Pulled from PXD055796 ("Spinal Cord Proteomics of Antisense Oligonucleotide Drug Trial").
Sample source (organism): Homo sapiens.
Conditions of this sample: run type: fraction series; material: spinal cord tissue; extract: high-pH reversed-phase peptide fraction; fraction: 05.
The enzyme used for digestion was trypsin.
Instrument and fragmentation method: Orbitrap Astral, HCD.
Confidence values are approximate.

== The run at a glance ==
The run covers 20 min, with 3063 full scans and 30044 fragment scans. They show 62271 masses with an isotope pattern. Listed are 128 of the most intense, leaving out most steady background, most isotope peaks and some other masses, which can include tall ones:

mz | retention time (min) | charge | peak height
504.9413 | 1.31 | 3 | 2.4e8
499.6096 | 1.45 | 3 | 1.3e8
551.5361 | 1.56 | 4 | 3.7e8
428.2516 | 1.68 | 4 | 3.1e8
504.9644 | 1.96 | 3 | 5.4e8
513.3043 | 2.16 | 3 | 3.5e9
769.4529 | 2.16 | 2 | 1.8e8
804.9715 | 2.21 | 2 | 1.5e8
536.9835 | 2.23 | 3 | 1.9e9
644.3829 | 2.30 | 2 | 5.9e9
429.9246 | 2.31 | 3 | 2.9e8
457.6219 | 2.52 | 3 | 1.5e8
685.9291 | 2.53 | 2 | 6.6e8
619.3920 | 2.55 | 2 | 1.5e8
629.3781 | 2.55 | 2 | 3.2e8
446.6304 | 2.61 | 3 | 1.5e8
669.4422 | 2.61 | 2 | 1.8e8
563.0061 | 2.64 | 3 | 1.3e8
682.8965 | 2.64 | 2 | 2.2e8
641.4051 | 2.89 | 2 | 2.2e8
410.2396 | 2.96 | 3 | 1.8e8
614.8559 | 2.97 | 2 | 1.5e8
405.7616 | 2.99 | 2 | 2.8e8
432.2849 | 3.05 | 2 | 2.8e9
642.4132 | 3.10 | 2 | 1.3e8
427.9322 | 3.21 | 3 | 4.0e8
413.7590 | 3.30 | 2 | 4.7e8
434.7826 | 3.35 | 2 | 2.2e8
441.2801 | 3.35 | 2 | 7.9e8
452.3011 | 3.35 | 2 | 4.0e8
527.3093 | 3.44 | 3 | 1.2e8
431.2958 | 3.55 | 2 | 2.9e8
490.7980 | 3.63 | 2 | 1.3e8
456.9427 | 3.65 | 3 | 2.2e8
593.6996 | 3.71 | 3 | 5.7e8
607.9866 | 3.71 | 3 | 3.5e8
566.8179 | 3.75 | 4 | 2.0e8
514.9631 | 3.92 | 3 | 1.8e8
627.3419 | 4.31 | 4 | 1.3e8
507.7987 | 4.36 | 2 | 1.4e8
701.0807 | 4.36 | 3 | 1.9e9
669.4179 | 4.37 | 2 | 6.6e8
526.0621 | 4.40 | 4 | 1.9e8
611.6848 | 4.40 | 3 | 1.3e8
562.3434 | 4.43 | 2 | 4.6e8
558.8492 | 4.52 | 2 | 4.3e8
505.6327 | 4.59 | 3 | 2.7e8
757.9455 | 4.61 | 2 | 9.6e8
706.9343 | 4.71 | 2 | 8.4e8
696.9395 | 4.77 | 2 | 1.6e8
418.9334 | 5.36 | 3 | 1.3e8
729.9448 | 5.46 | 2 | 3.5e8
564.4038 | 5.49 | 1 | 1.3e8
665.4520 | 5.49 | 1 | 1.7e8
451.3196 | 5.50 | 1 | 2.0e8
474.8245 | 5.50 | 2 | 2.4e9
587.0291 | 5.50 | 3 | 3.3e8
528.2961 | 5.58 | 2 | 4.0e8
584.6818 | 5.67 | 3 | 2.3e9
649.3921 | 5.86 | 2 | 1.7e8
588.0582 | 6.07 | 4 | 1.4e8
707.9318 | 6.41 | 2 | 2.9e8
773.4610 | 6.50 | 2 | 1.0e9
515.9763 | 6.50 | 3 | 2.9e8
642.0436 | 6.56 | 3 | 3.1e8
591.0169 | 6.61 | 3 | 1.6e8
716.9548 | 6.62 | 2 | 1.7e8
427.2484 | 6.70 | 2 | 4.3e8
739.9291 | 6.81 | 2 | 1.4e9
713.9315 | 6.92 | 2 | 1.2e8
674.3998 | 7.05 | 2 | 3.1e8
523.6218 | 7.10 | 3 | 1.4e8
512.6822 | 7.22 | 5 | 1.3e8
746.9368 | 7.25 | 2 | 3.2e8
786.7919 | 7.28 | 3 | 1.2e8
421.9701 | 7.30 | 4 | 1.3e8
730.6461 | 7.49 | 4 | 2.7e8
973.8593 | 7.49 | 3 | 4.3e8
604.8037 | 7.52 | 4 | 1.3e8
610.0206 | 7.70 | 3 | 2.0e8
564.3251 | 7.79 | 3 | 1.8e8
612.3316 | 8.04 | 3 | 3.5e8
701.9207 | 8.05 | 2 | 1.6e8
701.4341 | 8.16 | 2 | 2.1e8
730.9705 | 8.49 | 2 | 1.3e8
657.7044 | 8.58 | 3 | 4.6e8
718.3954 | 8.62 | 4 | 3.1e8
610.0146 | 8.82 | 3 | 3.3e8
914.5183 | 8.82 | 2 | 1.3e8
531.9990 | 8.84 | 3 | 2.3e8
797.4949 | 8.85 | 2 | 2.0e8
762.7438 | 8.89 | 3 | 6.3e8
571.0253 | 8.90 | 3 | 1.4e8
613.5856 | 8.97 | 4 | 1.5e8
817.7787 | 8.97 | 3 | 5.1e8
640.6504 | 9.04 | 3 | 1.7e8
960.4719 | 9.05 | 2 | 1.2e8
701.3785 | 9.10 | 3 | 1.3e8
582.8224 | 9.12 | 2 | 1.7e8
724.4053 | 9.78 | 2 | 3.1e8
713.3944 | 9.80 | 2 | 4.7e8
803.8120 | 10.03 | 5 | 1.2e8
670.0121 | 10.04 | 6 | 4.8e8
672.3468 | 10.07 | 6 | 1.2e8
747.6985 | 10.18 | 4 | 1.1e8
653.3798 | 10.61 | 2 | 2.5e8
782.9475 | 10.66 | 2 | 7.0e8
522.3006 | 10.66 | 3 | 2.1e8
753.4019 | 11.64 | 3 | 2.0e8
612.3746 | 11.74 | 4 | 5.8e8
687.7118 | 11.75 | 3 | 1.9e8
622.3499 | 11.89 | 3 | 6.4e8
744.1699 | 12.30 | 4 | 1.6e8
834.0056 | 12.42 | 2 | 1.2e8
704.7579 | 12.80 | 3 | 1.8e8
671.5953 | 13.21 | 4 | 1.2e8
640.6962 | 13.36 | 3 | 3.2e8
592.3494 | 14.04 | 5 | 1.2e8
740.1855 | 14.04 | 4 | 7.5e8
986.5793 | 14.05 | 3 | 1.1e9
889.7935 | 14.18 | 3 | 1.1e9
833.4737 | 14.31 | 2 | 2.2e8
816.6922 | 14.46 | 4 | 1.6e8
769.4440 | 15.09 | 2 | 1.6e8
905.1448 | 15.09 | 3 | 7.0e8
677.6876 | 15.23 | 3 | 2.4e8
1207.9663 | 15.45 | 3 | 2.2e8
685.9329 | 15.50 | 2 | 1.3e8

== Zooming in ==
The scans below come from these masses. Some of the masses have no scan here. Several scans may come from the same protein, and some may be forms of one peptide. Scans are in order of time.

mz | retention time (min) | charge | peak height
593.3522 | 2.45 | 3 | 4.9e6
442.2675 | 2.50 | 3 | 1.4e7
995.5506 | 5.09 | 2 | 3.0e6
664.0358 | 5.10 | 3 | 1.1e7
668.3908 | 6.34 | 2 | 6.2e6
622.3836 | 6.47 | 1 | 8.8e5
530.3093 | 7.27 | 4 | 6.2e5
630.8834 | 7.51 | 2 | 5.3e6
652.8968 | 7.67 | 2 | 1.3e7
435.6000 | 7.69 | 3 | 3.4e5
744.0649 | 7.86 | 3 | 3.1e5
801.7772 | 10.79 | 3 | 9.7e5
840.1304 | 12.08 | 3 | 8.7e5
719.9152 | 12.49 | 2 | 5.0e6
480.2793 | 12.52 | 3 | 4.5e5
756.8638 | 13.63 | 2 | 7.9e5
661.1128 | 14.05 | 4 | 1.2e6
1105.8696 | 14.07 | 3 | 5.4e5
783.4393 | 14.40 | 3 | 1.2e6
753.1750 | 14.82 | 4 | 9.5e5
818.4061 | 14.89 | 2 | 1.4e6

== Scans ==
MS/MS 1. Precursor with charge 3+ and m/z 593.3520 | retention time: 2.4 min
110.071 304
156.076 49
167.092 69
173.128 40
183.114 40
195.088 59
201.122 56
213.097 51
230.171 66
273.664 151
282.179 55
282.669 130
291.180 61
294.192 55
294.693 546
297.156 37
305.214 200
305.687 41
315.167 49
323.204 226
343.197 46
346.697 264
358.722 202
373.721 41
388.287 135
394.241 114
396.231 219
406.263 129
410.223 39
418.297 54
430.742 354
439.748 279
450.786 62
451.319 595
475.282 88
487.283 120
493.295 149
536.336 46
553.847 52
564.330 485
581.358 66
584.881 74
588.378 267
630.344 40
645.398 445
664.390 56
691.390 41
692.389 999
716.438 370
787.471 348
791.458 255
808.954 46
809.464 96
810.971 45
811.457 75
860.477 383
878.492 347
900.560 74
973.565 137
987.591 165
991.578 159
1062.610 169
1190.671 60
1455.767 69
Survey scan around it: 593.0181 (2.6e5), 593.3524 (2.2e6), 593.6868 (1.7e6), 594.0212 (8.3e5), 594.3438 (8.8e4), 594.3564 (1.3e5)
Possible identities: {"[+304.2071]-TSAQVSLAAGHK[+304.2071]": "confident, 99%"}
Protein: von Willebrand factor A domain-containing protein 5A (VWA5A, O00534)
Fragment annotation:
- Imm-H, 110.071
- GH-28 internal, 167.092
- SL-28 internal, 173.128
- SL-18 internal, 183.114
- GH internal, 195.088
- SL internal, 201.122
- y2^2+, 294.693
- QVS-18 internal, 297.156
- whole tag, 305.214
- QVS internal, 315.167
- y3^2+, 323.204
- SLAA internal, 343.197
- y4^2+, 358.722
- y5^2+, 394.241
- b1, 406.263
- y6^2+, 450.786
- y1, 451.319
- b2-18, 475.282
- b2, 493.295
- a3, 536.336
- b3, 564.330
- y2, 588.378
- y3, 645.398
- a4, 664.390
- b4, 692.389
- y4, 716.438
- y5, 787.471
- b5, 791.458
- b6-18, 860.477
- b6, 878.492
- y6, 900.560
- b7-18, 973.565
- y7, 987.591
- b7, 991.578
- b8, 1062.610
- b10, 1190.671

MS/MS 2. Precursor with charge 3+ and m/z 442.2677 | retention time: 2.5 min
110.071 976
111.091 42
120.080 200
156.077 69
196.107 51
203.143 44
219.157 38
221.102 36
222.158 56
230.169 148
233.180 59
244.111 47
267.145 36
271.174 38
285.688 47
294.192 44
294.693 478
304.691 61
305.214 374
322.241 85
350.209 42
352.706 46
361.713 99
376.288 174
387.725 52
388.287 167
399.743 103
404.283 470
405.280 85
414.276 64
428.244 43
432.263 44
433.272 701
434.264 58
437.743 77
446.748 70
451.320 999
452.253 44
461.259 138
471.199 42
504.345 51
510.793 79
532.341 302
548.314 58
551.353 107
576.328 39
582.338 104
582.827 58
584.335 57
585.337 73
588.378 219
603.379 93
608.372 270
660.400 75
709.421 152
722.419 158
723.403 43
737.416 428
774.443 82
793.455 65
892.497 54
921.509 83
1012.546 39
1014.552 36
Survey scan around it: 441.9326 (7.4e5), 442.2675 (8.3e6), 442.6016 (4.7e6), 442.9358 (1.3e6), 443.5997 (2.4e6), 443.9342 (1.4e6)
Possible identities: {"[+304.2071]-QVAGT[-18.0106]MK[+304.2071]": "fairly confident, 85%"}
Protein: ATP synthase F(1) complex subunit alpha, mitochondrial (ATP5F1A, P25705)
Fragment annotation:
- whole tag, 305.214
- y4-18^2+, 352.706
- y4^2+, 361.713
- a1, 405.280
- b1, 433.272
- y1, 451.320
- a2, 504.345
- b2, 532.341
- b3, 603.379
- b4, 660.400
- y4, 722.419
- y5, 793.455

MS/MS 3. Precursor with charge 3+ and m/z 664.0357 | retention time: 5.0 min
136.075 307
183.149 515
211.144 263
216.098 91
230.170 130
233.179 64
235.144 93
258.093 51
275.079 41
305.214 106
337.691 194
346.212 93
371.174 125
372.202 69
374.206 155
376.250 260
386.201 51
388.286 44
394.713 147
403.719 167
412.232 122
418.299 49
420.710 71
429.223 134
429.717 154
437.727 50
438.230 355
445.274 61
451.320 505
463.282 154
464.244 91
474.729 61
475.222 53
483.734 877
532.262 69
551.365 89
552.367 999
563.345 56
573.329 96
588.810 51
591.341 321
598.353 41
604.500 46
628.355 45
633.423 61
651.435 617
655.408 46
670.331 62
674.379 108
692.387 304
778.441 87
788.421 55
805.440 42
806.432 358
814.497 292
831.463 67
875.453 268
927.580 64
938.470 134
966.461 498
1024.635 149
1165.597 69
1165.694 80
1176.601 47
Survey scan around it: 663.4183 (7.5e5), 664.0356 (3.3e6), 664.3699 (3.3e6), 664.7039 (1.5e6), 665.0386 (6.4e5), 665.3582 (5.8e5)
Possible identities: {"[+304.2071]-ASQTNC[+57.0215]PLYVTK[+304.2071]": "confident, 99%"}
Protein: Dihydropyrimidinase-related protein 3 (DPYSL3, Q14195)
Fragment annotation:
- Imm-Y, 136.075
- PL-28 internal, 183.149
- PL internal, 211.144
- SQ internal, 216.098
- NC[+57.0215] internal, 275.079
- whole tag, 305.214
- C[+57.0215]PL internal, 371.174
- PLY internal, 374.206
- b1, 376.250
- b2-18, 445.274
- y1, 451.320
- b2, 463.282
- y2, 552.367
- a3, 563.345
- b3-18, 573.329
- b3, 591.341
- y3-18, 633.423
- y3, 651.435
- b4-18, 674.379
- b4, 692.387
- a5, 778.441
- b5-18, 788.421
- b5, 806.432
- y4, 814.497
- y5, 927.580
- a6, 938.470
- b6, 966.461
- y6, 1024.635
- b8, 1176.601

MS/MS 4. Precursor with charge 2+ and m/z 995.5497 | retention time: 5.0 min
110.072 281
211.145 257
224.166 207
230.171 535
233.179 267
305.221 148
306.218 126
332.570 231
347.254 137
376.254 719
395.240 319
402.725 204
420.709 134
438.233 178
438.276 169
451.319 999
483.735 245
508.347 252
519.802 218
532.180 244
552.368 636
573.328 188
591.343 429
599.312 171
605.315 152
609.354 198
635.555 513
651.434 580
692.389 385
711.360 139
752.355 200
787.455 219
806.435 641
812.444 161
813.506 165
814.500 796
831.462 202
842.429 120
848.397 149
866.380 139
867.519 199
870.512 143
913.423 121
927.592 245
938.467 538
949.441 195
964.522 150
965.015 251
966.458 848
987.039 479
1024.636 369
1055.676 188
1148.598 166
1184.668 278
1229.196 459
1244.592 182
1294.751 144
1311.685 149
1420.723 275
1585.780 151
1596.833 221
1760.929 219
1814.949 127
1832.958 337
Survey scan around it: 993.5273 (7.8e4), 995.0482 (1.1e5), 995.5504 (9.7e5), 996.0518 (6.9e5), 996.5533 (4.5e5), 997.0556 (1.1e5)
The same neutral mass as scan 3, at another charge and at about the same time. The peaks in common include that scan's b5, b6, y1, y2, y3, y4, y5 and y6.
Possible identities: {"[+304.2071]-ASQTNC[+57.0215]PLYVTK[+304.2071]": "confident, 99%"}
Protein: Dihydropyrimidinase-related protein 3 (DPYSL3, Q14195)
Fragment annotation:
- PL internal, 211.145
- b1, 376.254
- y1, 451.319
- y2, 552.368
- b3-18, 573.328
- b3, 591.343
- y3, 651.434
- b4, 692.389
- b5, 806.435
- y4, 814.500
- y5, 927.592
- a6, 938.467
- b6-17, 949.441
- b6, 966.458
- precursor-17^2+, 987.039
- y6, 1024.636
- y7, 1184.668
- b10-18, 1420.723
- y11-18, 1596.833

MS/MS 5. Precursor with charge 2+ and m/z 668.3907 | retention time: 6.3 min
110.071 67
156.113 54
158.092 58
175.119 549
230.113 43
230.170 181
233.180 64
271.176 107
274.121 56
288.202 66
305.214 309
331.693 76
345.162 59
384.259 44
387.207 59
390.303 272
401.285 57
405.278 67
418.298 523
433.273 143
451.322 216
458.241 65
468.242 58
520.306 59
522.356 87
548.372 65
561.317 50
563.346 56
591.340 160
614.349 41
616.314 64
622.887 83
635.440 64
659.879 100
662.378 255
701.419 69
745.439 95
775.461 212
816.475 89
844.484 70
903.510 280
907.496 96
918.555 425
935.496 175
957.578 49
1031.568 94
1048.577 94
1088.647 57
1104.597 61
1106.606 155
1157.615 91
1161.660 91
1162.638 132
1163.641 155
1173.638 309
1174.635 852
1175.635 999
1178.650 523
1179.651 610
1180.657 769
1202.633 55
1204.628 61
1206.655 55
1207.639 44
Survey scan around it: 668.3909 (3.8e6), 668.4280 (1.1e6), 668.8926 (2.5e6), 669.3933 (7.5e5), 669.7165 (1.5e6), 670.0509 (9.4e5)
Possible identities: {"[+304.2071]-QSAALC[+57.0215]LLR": "confident, 99%"}
Protein: AP-2 complex subunit alpha-1 (AP2A1, O95782) (or a close relative)
Fragment annotation:
- y1-17, 158.092
- y1, 175.119
- SAA internal, 230.113
- y2-17, 271.176
- y2, 288.202
- whole tag, 305.214
- y3-17, 384.259
- LC[+57.0215]L internal, 387.207
- y3, 401.285
- a1, 405.278
- b1, 433.273
- ALC[+57.0215]L internal, 458.241
- b2, 520.306
- y4, 561.317
- a3, 563.346
- b3, 591.340
- precursor-17^2+, 659.879
- b4, 662.378
- y6, 745.439
- b5, 775.461
- y7, 816.475
- y8, 903.510
- a6, 907.496
- b6, 935.496
- b7, 1048.577
- b8, 1161.660

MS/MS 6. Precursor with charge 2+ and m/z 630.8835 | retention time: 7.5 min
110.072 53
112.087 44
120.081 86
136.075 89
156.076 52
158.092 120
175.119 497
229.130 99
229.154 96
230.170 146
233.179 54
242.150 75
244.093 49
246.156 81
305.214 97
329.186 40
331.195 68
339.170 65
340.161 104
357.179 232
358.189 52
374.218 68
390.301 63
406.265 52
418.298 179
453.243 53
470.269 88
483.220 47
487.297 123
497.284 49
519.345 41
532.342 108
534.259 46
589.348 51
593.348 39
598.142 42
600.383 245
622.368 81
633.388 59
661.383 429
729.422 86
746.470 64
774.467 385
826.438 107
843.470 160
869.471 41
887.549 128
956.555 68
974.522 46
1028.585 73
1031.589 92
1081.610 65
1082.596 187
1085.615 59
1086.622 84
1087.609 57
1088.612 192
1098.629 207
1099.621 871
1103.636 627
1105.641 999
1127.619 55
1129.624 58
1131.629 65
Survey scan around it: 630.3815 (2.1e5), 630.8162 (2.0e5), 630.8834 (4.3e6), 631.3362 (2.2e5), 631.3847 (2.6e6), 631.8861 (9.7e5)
Possible identities: {"[+304.2071]-LNEILQAR": "confident, 99%"}
Protein: Eukaryotic translation initiation factor 3 subunit C-like protein (EIF3CL, B5ME19) (or a close relative)
Fragment annotation:
- Imm-R-17, 112.087
- y1-17, 158.092
- y1, 175.119
- y2-17, 229.130
- y2, 246.156
- whole tag, 305.214
- NEI internal, 357.179
- y3, 374.218
- a1, 390.301
- b1, 418.298
- y4-17, 470.269
- y4, 487.297
- b2, 532.342
- y5, 600.383
- precursor-17^2+, 622.368
- a3, 633.388
- b3, 661.383
- y6, 729.422
- a4, 746.470
- b4, 774.467
- y7-17, 826.438
- y7, 843.470
- b5, 887.549

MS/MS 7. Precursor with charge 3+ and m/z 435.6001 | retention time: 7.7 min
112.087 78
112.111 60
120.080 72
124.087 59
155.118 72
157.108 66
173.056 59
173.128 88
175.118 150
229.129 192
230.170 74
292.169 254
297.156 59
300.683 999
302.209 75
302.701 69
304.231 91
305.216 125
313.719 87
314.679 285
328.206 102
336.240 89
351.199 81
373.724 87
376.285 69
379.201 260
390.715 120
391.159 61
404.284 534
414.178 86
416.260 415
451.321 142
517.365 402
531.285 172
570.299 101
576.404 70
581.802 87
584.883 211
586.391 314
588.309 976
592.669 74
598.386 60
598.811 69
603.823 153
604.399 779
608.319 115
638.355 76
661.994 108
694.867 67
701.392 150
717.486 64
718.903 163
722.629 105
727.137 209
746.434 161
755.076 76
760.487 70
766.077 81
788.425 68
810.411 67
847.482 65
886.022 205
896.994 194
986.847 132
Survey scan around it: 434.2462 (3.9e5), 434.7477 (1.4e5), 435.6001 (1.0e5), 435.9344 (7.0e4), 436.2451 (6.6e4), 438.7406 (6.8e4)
Possible identities: {"[+304.2071]-VLSIGDGIAR": "confident, 99%"}
Protein: ATP synthase F(1) complex subunit alpha, mitochondrial (ATP5F1A, P25705)
Fragment annotation:
- Imm-R-17, 112.087
- y1-18, 157.108
- GD internal, 173.056
- y1, 175.118
- y2-17, 229.129
- whole tag, 305.216
- y7^2+, 351.199
- a1, 376.285
- b1, 404.284
- y4, 416.260
- b2, 517.365
- y5, 531.285
- y6-18, 570.299
- a3, 576.404
- b3-18, 586.391
- y6, 588.309
- b3, 604.399
- y7, 701.392
- b4, 717.486
- y8, 788.425

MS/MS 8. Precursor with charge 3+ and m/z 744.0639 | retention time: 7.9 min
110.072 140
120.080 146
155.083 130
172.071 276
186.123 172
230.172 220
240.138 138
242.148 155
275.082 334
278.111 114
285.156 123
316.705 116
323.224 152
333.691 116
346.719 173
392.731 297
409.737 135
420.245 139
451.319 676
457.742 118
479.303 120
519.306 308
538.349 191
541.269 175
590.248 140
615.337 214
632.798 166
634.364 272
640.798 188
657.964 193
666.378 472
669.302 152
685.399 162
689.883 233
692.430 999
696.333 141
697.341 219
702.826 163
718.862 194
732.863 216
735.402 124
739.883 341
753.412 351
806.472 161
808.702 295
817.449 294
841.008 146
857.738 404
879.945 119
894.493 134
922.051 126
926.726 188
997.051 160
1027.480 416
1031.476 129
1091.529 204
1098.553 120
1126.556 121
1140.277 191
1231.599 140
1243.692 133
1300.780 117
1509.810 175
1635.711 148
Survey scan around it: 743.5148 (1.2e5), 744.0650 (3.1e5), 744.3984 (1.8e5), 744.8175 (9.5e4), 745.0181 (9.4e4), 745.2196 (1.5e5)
Possible identities: {"[+304.2071]-DVFSC[+57.0215]NVGNLQPGSK[+304.2071]": "confident, 99%"}
Protein: von Willebrand factor A domain-containing protein 5A (VWA5A, O00534)
Fragment annotation:
- Imm-F, 120.080
- GNL internal, 285.156
- y4^2+, 346.719
- b1, 420.245
- y1, 451.319
- b2, 519.306
- y2, 538.349
- b3, 666.378
- y4, 692.430
- b4-18, 735.402
- b4, 753.412
- b6, 1027.480
- a7, 1098.553
- b7, 1126.556

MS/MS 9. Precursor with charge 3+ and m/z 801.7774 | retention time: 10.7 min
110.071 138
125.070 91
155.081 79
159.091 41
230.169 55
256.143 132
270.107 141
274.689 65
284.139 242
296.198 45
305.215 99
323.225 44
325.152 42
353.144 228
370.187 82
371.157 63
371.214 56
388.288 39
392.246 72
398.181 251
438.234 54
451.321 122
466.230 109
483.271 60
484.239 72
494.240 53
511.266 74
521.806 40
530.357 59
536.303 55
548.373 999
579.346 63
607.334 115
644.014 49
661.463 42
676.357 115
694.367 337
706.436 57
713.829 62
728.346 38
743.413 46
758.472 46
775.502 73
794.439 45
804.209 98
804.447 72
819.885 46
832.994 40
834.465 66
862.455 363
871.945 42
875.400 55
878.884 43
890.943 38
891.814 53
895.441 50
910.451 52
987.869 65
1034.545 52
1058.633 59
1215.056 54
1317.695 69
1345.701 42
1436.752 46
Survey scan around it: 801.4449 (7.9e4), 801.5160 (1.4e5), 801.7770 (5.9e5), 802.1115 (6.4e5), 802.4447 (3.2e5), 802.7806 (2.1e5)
Possible identities: {"[+304.2071]-SGSASPAPGDTLPWNLPK[+304.2071]": "confident, 99%"}
Protein: Isoform 6 of Dystonin (DST, Q03001-11)
Fragment annotation:
- PG internal, 155.081
- Imm-W, 159.091
- PW-28 internal, 256.143
- PGD internal, 270.107
- y2^2+, 274.689
- PW internal, 284.139
- whole tag, 305.215
- PGDT internal, 371.157
- b1, 392.246
- PWN internal, 398.181
- y1, 451.321
- PGDTL internal, 484.239
- LPWN internal, 511.266
- b3, 536.303
- y2, 548.373
- a4, 579.346
- b4, 607.334
- y3, 661.463
- b5-18, 676.357
- b5, 694.367
- y4-17, 758.472
- y4, 775.502
- a7, 834.465
- b7, 862.455
- y6, 1058.633
- a12, 1317.695
- b12, 1345.701

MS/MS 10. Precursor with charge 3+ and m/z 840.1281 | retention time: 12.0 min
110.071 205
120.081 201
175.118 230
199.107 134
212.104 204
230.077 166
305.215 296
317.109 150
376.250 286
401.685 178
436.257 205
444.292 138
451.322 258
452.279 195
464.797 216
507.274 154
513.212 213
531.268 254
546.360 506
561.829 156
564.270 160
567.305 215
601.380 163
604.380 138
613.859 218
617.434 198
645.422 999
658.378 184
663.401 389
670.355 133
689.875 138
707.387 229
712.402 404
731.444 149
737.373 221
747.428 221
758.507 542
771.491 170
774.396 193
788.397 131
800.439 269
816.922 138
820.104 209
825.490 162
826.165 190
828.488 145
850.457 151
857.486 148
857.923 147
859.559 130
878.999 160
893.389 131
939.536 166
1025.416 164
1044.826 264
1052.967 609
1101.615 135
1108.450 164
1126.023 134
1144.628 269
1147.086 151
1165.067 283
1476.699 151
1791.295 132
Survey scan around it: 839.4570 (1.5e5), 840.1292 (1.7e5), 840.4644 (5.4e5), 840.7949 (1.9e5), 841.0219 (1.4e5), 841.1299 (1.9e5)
Possible identities: {"[+304.2071]-AIGVLTSGGDAQGMNAAVR[+0.9840]AVVR": "tentative, 40%"}
Protein: ATP-dependent 6-phosphofructokinase, platelet type (PFKP, Q01813), if the peptide is right
Fragment annotation:
- y1, 175.118
- GGD internal, 230.077
- whole tag, 305.215
- SGGD internal, 317.109
- b1, 376.250
- y4, 444.292
- b3, 546.360
- y5, 601.380
- a4, 617.434
- b4, 645.422
- b5, 758.507
- y7, 771.491
- y8-17, 825.490
- b6, 859.559
- y9-17, 939.536
- y11, 1144.628

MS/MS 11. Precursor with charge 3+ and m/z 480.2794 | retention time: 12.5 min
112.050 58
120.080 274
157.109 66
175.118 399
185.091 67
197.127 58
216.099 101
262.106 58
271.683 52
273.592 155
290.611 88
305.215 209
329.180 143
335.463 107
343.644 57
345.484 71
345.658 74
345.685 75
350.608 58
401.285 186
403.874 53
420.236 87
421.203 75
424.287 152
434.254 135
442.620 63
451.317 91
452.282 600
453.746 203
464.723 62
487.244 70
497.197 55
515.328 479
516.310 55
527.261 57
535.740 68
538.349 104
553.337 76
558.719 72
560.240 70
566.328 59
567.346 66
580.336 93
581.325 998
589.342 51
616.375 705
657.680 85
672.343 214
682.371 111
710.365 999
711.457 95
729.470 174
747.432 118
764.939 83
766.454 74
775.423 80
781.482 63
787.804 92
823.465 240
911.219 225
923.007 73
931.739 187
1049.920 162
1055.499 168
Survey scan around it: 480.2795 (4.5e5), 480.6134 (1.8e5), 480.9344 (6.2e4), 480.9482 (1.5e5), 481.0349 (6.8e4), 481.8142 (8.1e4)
Possible identities: {"[+304.2071]-FEELTNLIR": "confident, 99%"}
Protein: Eukaryotic translation initiation factor 3 subunit C-like protein (EIF3CL, B5ME19) (or a close relative)
Fragment annotation:
- Imm-F, 120.080
- y1-18, 157.109
- y1, 175.118
- TN internal, 216.099
- whole tag, 305.215
- LTN internal, 329.180
- y3, 401.285
- a1, 424.287
- b1, 452.282
- y4, 515.328
- b2, 581.325
- y5, 616.375
- a3, 682.371
- b3, 710.365

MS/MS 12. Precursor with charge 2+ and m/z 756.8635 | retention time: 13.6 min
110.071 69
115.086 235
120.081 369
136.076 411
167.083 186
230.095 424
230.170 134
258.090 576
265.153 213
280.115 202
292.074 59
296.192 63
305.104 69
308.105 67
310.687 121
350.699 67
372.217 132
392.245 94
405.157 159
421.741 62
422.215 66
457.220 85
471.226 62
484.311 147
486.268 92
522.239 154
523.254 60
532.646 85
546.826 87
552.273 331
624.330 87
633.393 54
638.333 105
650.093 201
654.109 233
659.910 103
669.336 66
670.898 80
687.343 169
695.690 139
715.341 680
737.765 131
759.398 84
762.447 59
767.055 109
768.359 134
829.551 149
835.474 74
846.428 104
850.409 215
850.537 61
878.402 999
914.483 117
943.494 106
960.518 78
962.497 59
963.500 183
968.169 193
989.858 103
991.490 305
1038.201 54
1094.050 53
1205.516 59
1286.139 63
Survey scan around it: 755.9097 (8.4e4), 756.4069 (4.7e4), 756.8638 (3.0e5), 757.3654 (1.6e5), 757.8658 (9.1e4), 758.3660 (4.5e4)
Possible identities: {"[+304.2071]-SC[+57.0215]YYLPC[+57.0215]FV": "confident, 98%"}
Protein: Metalloproteinase inhibitor 3 (TIMP3, P35625)
Fragment annotation:
- Imm-F, 120.081
- Imm-Y, 136.076
- y2, 265.153
- b1, 392.245
- PC[+57.0215]F internal, 405.157
- y4, 522.239
- b2, 552.273
- a3, 687.343
- b3, 715.341
- a4, 850.409
- b4, 878.402
- b5, 991.490

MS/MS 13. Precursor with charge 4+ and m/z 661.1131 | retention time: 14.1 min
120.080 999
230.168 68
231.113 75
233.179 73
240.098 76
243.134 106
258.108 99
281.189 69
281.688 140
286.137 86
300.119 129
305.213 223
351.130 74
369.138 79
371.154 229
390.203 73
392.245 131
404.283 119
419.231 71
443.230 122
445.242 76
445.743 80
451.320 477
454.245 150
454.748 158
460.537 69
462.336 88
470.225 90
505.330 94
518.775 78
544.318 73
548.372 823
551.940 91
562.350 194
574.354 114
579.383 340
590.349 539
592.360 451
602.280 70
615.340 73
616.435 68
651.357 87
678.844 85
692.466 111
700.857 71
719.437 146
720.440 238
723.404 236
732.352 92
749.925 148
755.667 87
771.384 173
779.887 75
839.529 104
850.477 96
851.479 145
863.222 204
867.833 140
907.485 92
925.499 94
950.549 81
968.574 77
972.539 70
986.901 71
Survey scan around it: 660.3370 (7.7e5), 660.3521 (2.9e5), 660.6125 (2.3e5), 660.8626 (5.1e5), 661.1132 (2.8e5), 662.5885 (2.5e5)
Possible identities: no reliable match

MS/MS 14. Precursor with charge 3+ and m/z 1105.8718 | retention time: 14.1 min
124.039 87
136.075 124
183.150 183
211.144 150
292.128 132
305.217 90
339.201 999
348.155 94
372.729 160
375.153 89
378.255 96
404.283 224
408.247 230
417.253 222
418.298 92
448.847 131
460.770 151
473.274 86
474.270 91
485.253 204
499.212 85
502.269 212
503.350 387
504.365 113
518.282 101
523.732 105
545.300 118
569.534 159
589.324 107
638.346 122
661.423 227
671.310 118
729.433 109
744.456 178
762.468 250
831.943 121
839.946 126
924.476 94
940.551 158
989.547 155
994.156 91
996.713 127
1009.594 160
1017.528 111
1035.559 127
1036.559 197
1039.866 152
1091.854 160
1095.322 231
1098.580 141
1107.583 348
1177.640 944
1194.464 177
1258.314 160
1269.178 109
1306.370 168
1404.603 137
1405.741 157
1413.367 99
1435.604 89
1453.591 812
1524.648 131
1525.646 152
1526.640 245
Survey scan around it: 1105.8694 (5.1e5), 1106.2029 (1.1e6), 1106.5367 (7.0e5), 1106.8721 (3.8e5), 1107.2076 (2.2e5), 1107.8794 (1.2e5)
Possible identities: {"[+304.2071]-VVSATASDAAPLQYLAPYSGC[+57.0215]SMGEYFR": "fairly confident, 90%"}
Protein: ATP synthase F(1) complex subunit alpha, mitochondrial (ATP5F1A, P25705)
Fragment annotation:
- Imm-Y, 136.075
- whole tag, 305.217
- PLQ internal, 339.201
- PYS internal, 348.155
- TASD internal, 375.153
- b1, 404.283
- y3, 485.253
- PLQY internal, 502.269
- b2, 503.350
- b4, 661.423
- y5, 671.310
- b5-18, 744.456
- b5, 762.468
- b8, 1035.559
- b10, 1177.640
- y12-18, 1435.604
- y12, 1453.591
- y13, 1524.648
- y13 13C, 1525.646
- y13 13C2, 1526.640

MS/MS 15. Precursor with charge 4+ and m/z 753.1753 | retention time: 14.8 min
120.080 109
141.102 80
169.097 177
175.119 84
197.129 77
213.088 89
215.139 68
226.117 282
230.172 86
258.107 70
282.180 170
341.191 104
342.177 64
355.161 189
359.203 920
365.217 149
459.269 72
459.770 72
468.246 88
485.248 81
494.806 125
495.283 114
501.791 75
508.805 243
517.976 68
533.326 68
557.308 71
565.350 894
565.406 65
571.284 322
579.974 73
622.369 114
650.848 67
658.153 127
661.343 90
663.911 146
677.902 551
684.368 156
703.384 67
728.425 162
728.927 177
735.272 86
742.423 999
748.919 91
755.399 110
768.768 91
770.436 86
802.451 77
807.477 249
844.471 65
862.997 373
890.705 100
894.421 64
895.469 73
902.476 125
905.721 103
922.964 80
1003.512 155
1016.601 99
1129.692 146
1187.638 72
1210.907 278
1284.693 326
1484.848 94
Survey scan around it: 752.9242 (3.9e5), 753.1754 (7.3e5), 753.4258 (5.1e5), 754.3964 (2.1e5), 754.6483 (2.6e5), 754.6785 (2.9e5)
Possible identities: {"[+304.2071]-RVDIEVLPQELQPALTFALPDPSR as its M+1 isotope": "confident, 99%"}
Protein: MAP kinase-activating death domain protein (MADD, Q8WXG6)
Fragment annotation:
- Imm-F, 120.080
- PA-28 internal, 141.102
- PA internal, 169.097
- y1, 175.119
- LT-18 internal, 197.129
- PD internal, 213.088
- LT internal, 215.139
- PQ internal, 226.117
- QE internal, 258.107
- PAL internal, 282.180
- y3-18, 341.191
- y3-17, 342.177
- PQE internal, 355.161
- y3, 359.203
- b5^2+, 459.269
- b5^2+ 13C, 459.770
- LPQE internal, 468.246
- b6^2+, 508.805
- b7^2+, 565.350
- y5, 571.284
- b9^2+, 677.902
- y6, 684.368
- b10^2+, 742.423
- y7, 755.399
- b12^2+, 862.997
- y8, 902.476
- y9, 1003.512
- b6, 1016.601
- b7, 1129.692
- y11, 1187.638
- y12, 1284.693

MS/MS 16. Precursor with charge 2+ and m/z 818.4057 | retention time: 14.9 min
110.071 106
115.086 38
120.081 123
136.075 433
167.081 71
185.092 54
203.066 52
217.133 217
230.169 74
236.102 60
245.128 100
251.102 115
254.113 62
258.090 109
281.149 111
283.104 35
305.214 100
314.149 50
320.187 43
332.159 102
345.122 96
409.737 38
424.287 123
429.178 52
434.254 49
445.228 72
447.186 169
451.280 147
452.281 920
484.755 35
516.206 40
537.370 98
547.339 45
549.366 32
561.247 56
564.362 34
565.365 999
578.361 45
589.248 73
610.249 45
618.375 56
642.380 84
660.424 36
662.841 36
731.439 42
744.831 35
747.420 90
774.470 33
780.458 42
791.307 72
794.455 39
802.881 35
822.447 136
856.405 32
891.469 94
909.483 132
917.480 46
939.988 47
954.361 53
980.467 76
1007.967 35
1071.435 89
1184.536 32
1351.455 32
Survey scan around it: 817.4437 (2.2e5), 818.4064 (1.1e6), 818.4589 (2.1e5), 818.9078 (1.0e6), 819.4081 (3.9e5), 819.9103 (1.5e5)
Possible identities: {"[+304.2071]-FIPC[+57.0215]SPFSDYV": "confident, 99%"}
Protein: Dihydropyrimidinase-related protein 3 (DPYSL3, Q14195)
Fragment annotation:
- Imm-F, 120.081
- Imm-Y, 136.075
- SP-18 internal, 167.081
- SP internal, 185.092
- SD internal, 203.066
- PF-28 internal, 217.133
- PF internal, 245.128
- PC[+57.0215] internal, 258.090
- y2, 281.149
- whole tag, 305.214
- SPF-18 internal, 314.149
- SPF internal, 332.159
- PC[+57.0215]S internal, 345.122
- a1, 424.287
- PFSD internal, 447.186
- b1, 452.281
- a2, 537.370
- b2, 565.365
- PFSDY internal, 610.249
- a4, 794.455
- b4, 822.447
- b5-18, 891.469
- b5, 909.483
- y9, 1071.435
- y10, 1184.536

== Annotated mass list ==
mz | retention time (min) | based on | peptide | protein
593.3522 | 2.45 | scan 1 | [+304.2071]-TSAQVSLAAGHK[+304.2071] | VWA5A
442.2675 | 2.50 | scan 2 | [+304.2071]-QVAGT[-18.0106]MK[+304.2071] | ATP5F1A
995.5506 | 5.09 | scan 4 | [+304.2071]-ASQTNC[+57.0215]PLYVTK[+304.2071] | DPYSL3
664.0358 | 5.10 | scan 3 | [+304.2071]-ASQTNC[+57.0215]PLYVTK[+304.2071] | DPYSL3
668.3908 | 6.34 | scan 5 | [+304.2071]-QSAALC[+57.0215]LLR | AP2A1 (or a close relative)
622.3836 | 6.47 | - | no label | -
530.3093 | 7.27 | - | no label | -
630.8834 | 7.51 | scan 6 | [+304.2071]-LNEILQAR | EIF3CL (or a close relative)
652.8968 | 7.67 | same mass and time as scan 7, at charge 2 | [+304.2071]-VLSIGDGIAR | ATP5F1A
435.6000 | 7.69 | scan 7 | [+304.2071]-VLSIGDGIAR | ATP5F1A
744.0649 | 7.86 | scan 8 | [+304.2071]-DVFSC[+57.0215]NVGNLQPGSK[+304.2071] | VWA5A
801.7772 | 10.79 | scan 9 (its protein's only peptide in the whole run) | [+304.2071]-SGSASPAPGDTLPWNLPK[+304.2071] | DST (rests on one peptide)
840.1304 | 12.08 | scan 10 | [+304.2071]-AIGVLTSGGDAQGMNAAVR[+0.9840]AVVR (only a guess) | PFKP, if the peptide is right
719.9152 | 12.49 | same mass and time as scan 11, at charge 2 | [+304.2071]-FEELTNLIR | EIF3CL (or a close relative)
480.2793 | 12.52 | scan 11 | [+304.2071]-FEELTNLIR | EIF3CL (or a close relative)
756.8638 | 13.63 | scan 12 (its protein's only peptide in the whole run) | [+304.2071]-SC[+57.0215]YYLPC[+57.0215]FV | TIMP3 (rests on one peptide)
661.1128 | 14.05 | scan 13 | no label | -
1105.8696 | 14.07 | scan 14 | [+304.2071]-VVSATASDAAPLQYLAPYSGC[+57.0215]SMGEYFR | ATP5F1A
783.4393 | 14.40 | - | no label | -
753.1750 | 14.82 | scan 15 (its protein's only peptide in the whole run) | [+304.2071]-RVDIEVLPQELQPALTFALPDPSR as its M+1 isotope | MADD (rests on one peptide)
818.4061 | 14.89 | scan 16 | [+304.2071]-FIPC[+57.0215]SPFSDYV | DPYSL3

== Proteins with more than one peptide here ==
- Scans 1 and 8: 2 peptides of von Willebrand factor A domain-containing protein 5A (VWA5A, O00534). These scans cover residues 108-122 and 212-223 of its 786 residues.
- Scans 2, 7 and 14: 3 peptides of ATP synthase F(1) complex subunit alpha, mitochondrial (ATP5F1A, P25705). These scans cover residues 74-83, 274-301 and 428-434 of its 553 residues.
- Scans 3, 4 and 16: 2 peptides of Dihydropyrimidinase-related protein 3 (DPYSL3, Q14195). These scans cover residues 243-254 and 468-478 of its 570 residues.
- Scans 6 and 11: 2 peptides of Eukaryotic translation initiation factor 3 subunit C-like protein (EIF3CL, B5ME19). These scans cover residues 57-65 and 334-341 of its 914 residues. Each could also come from a close relative.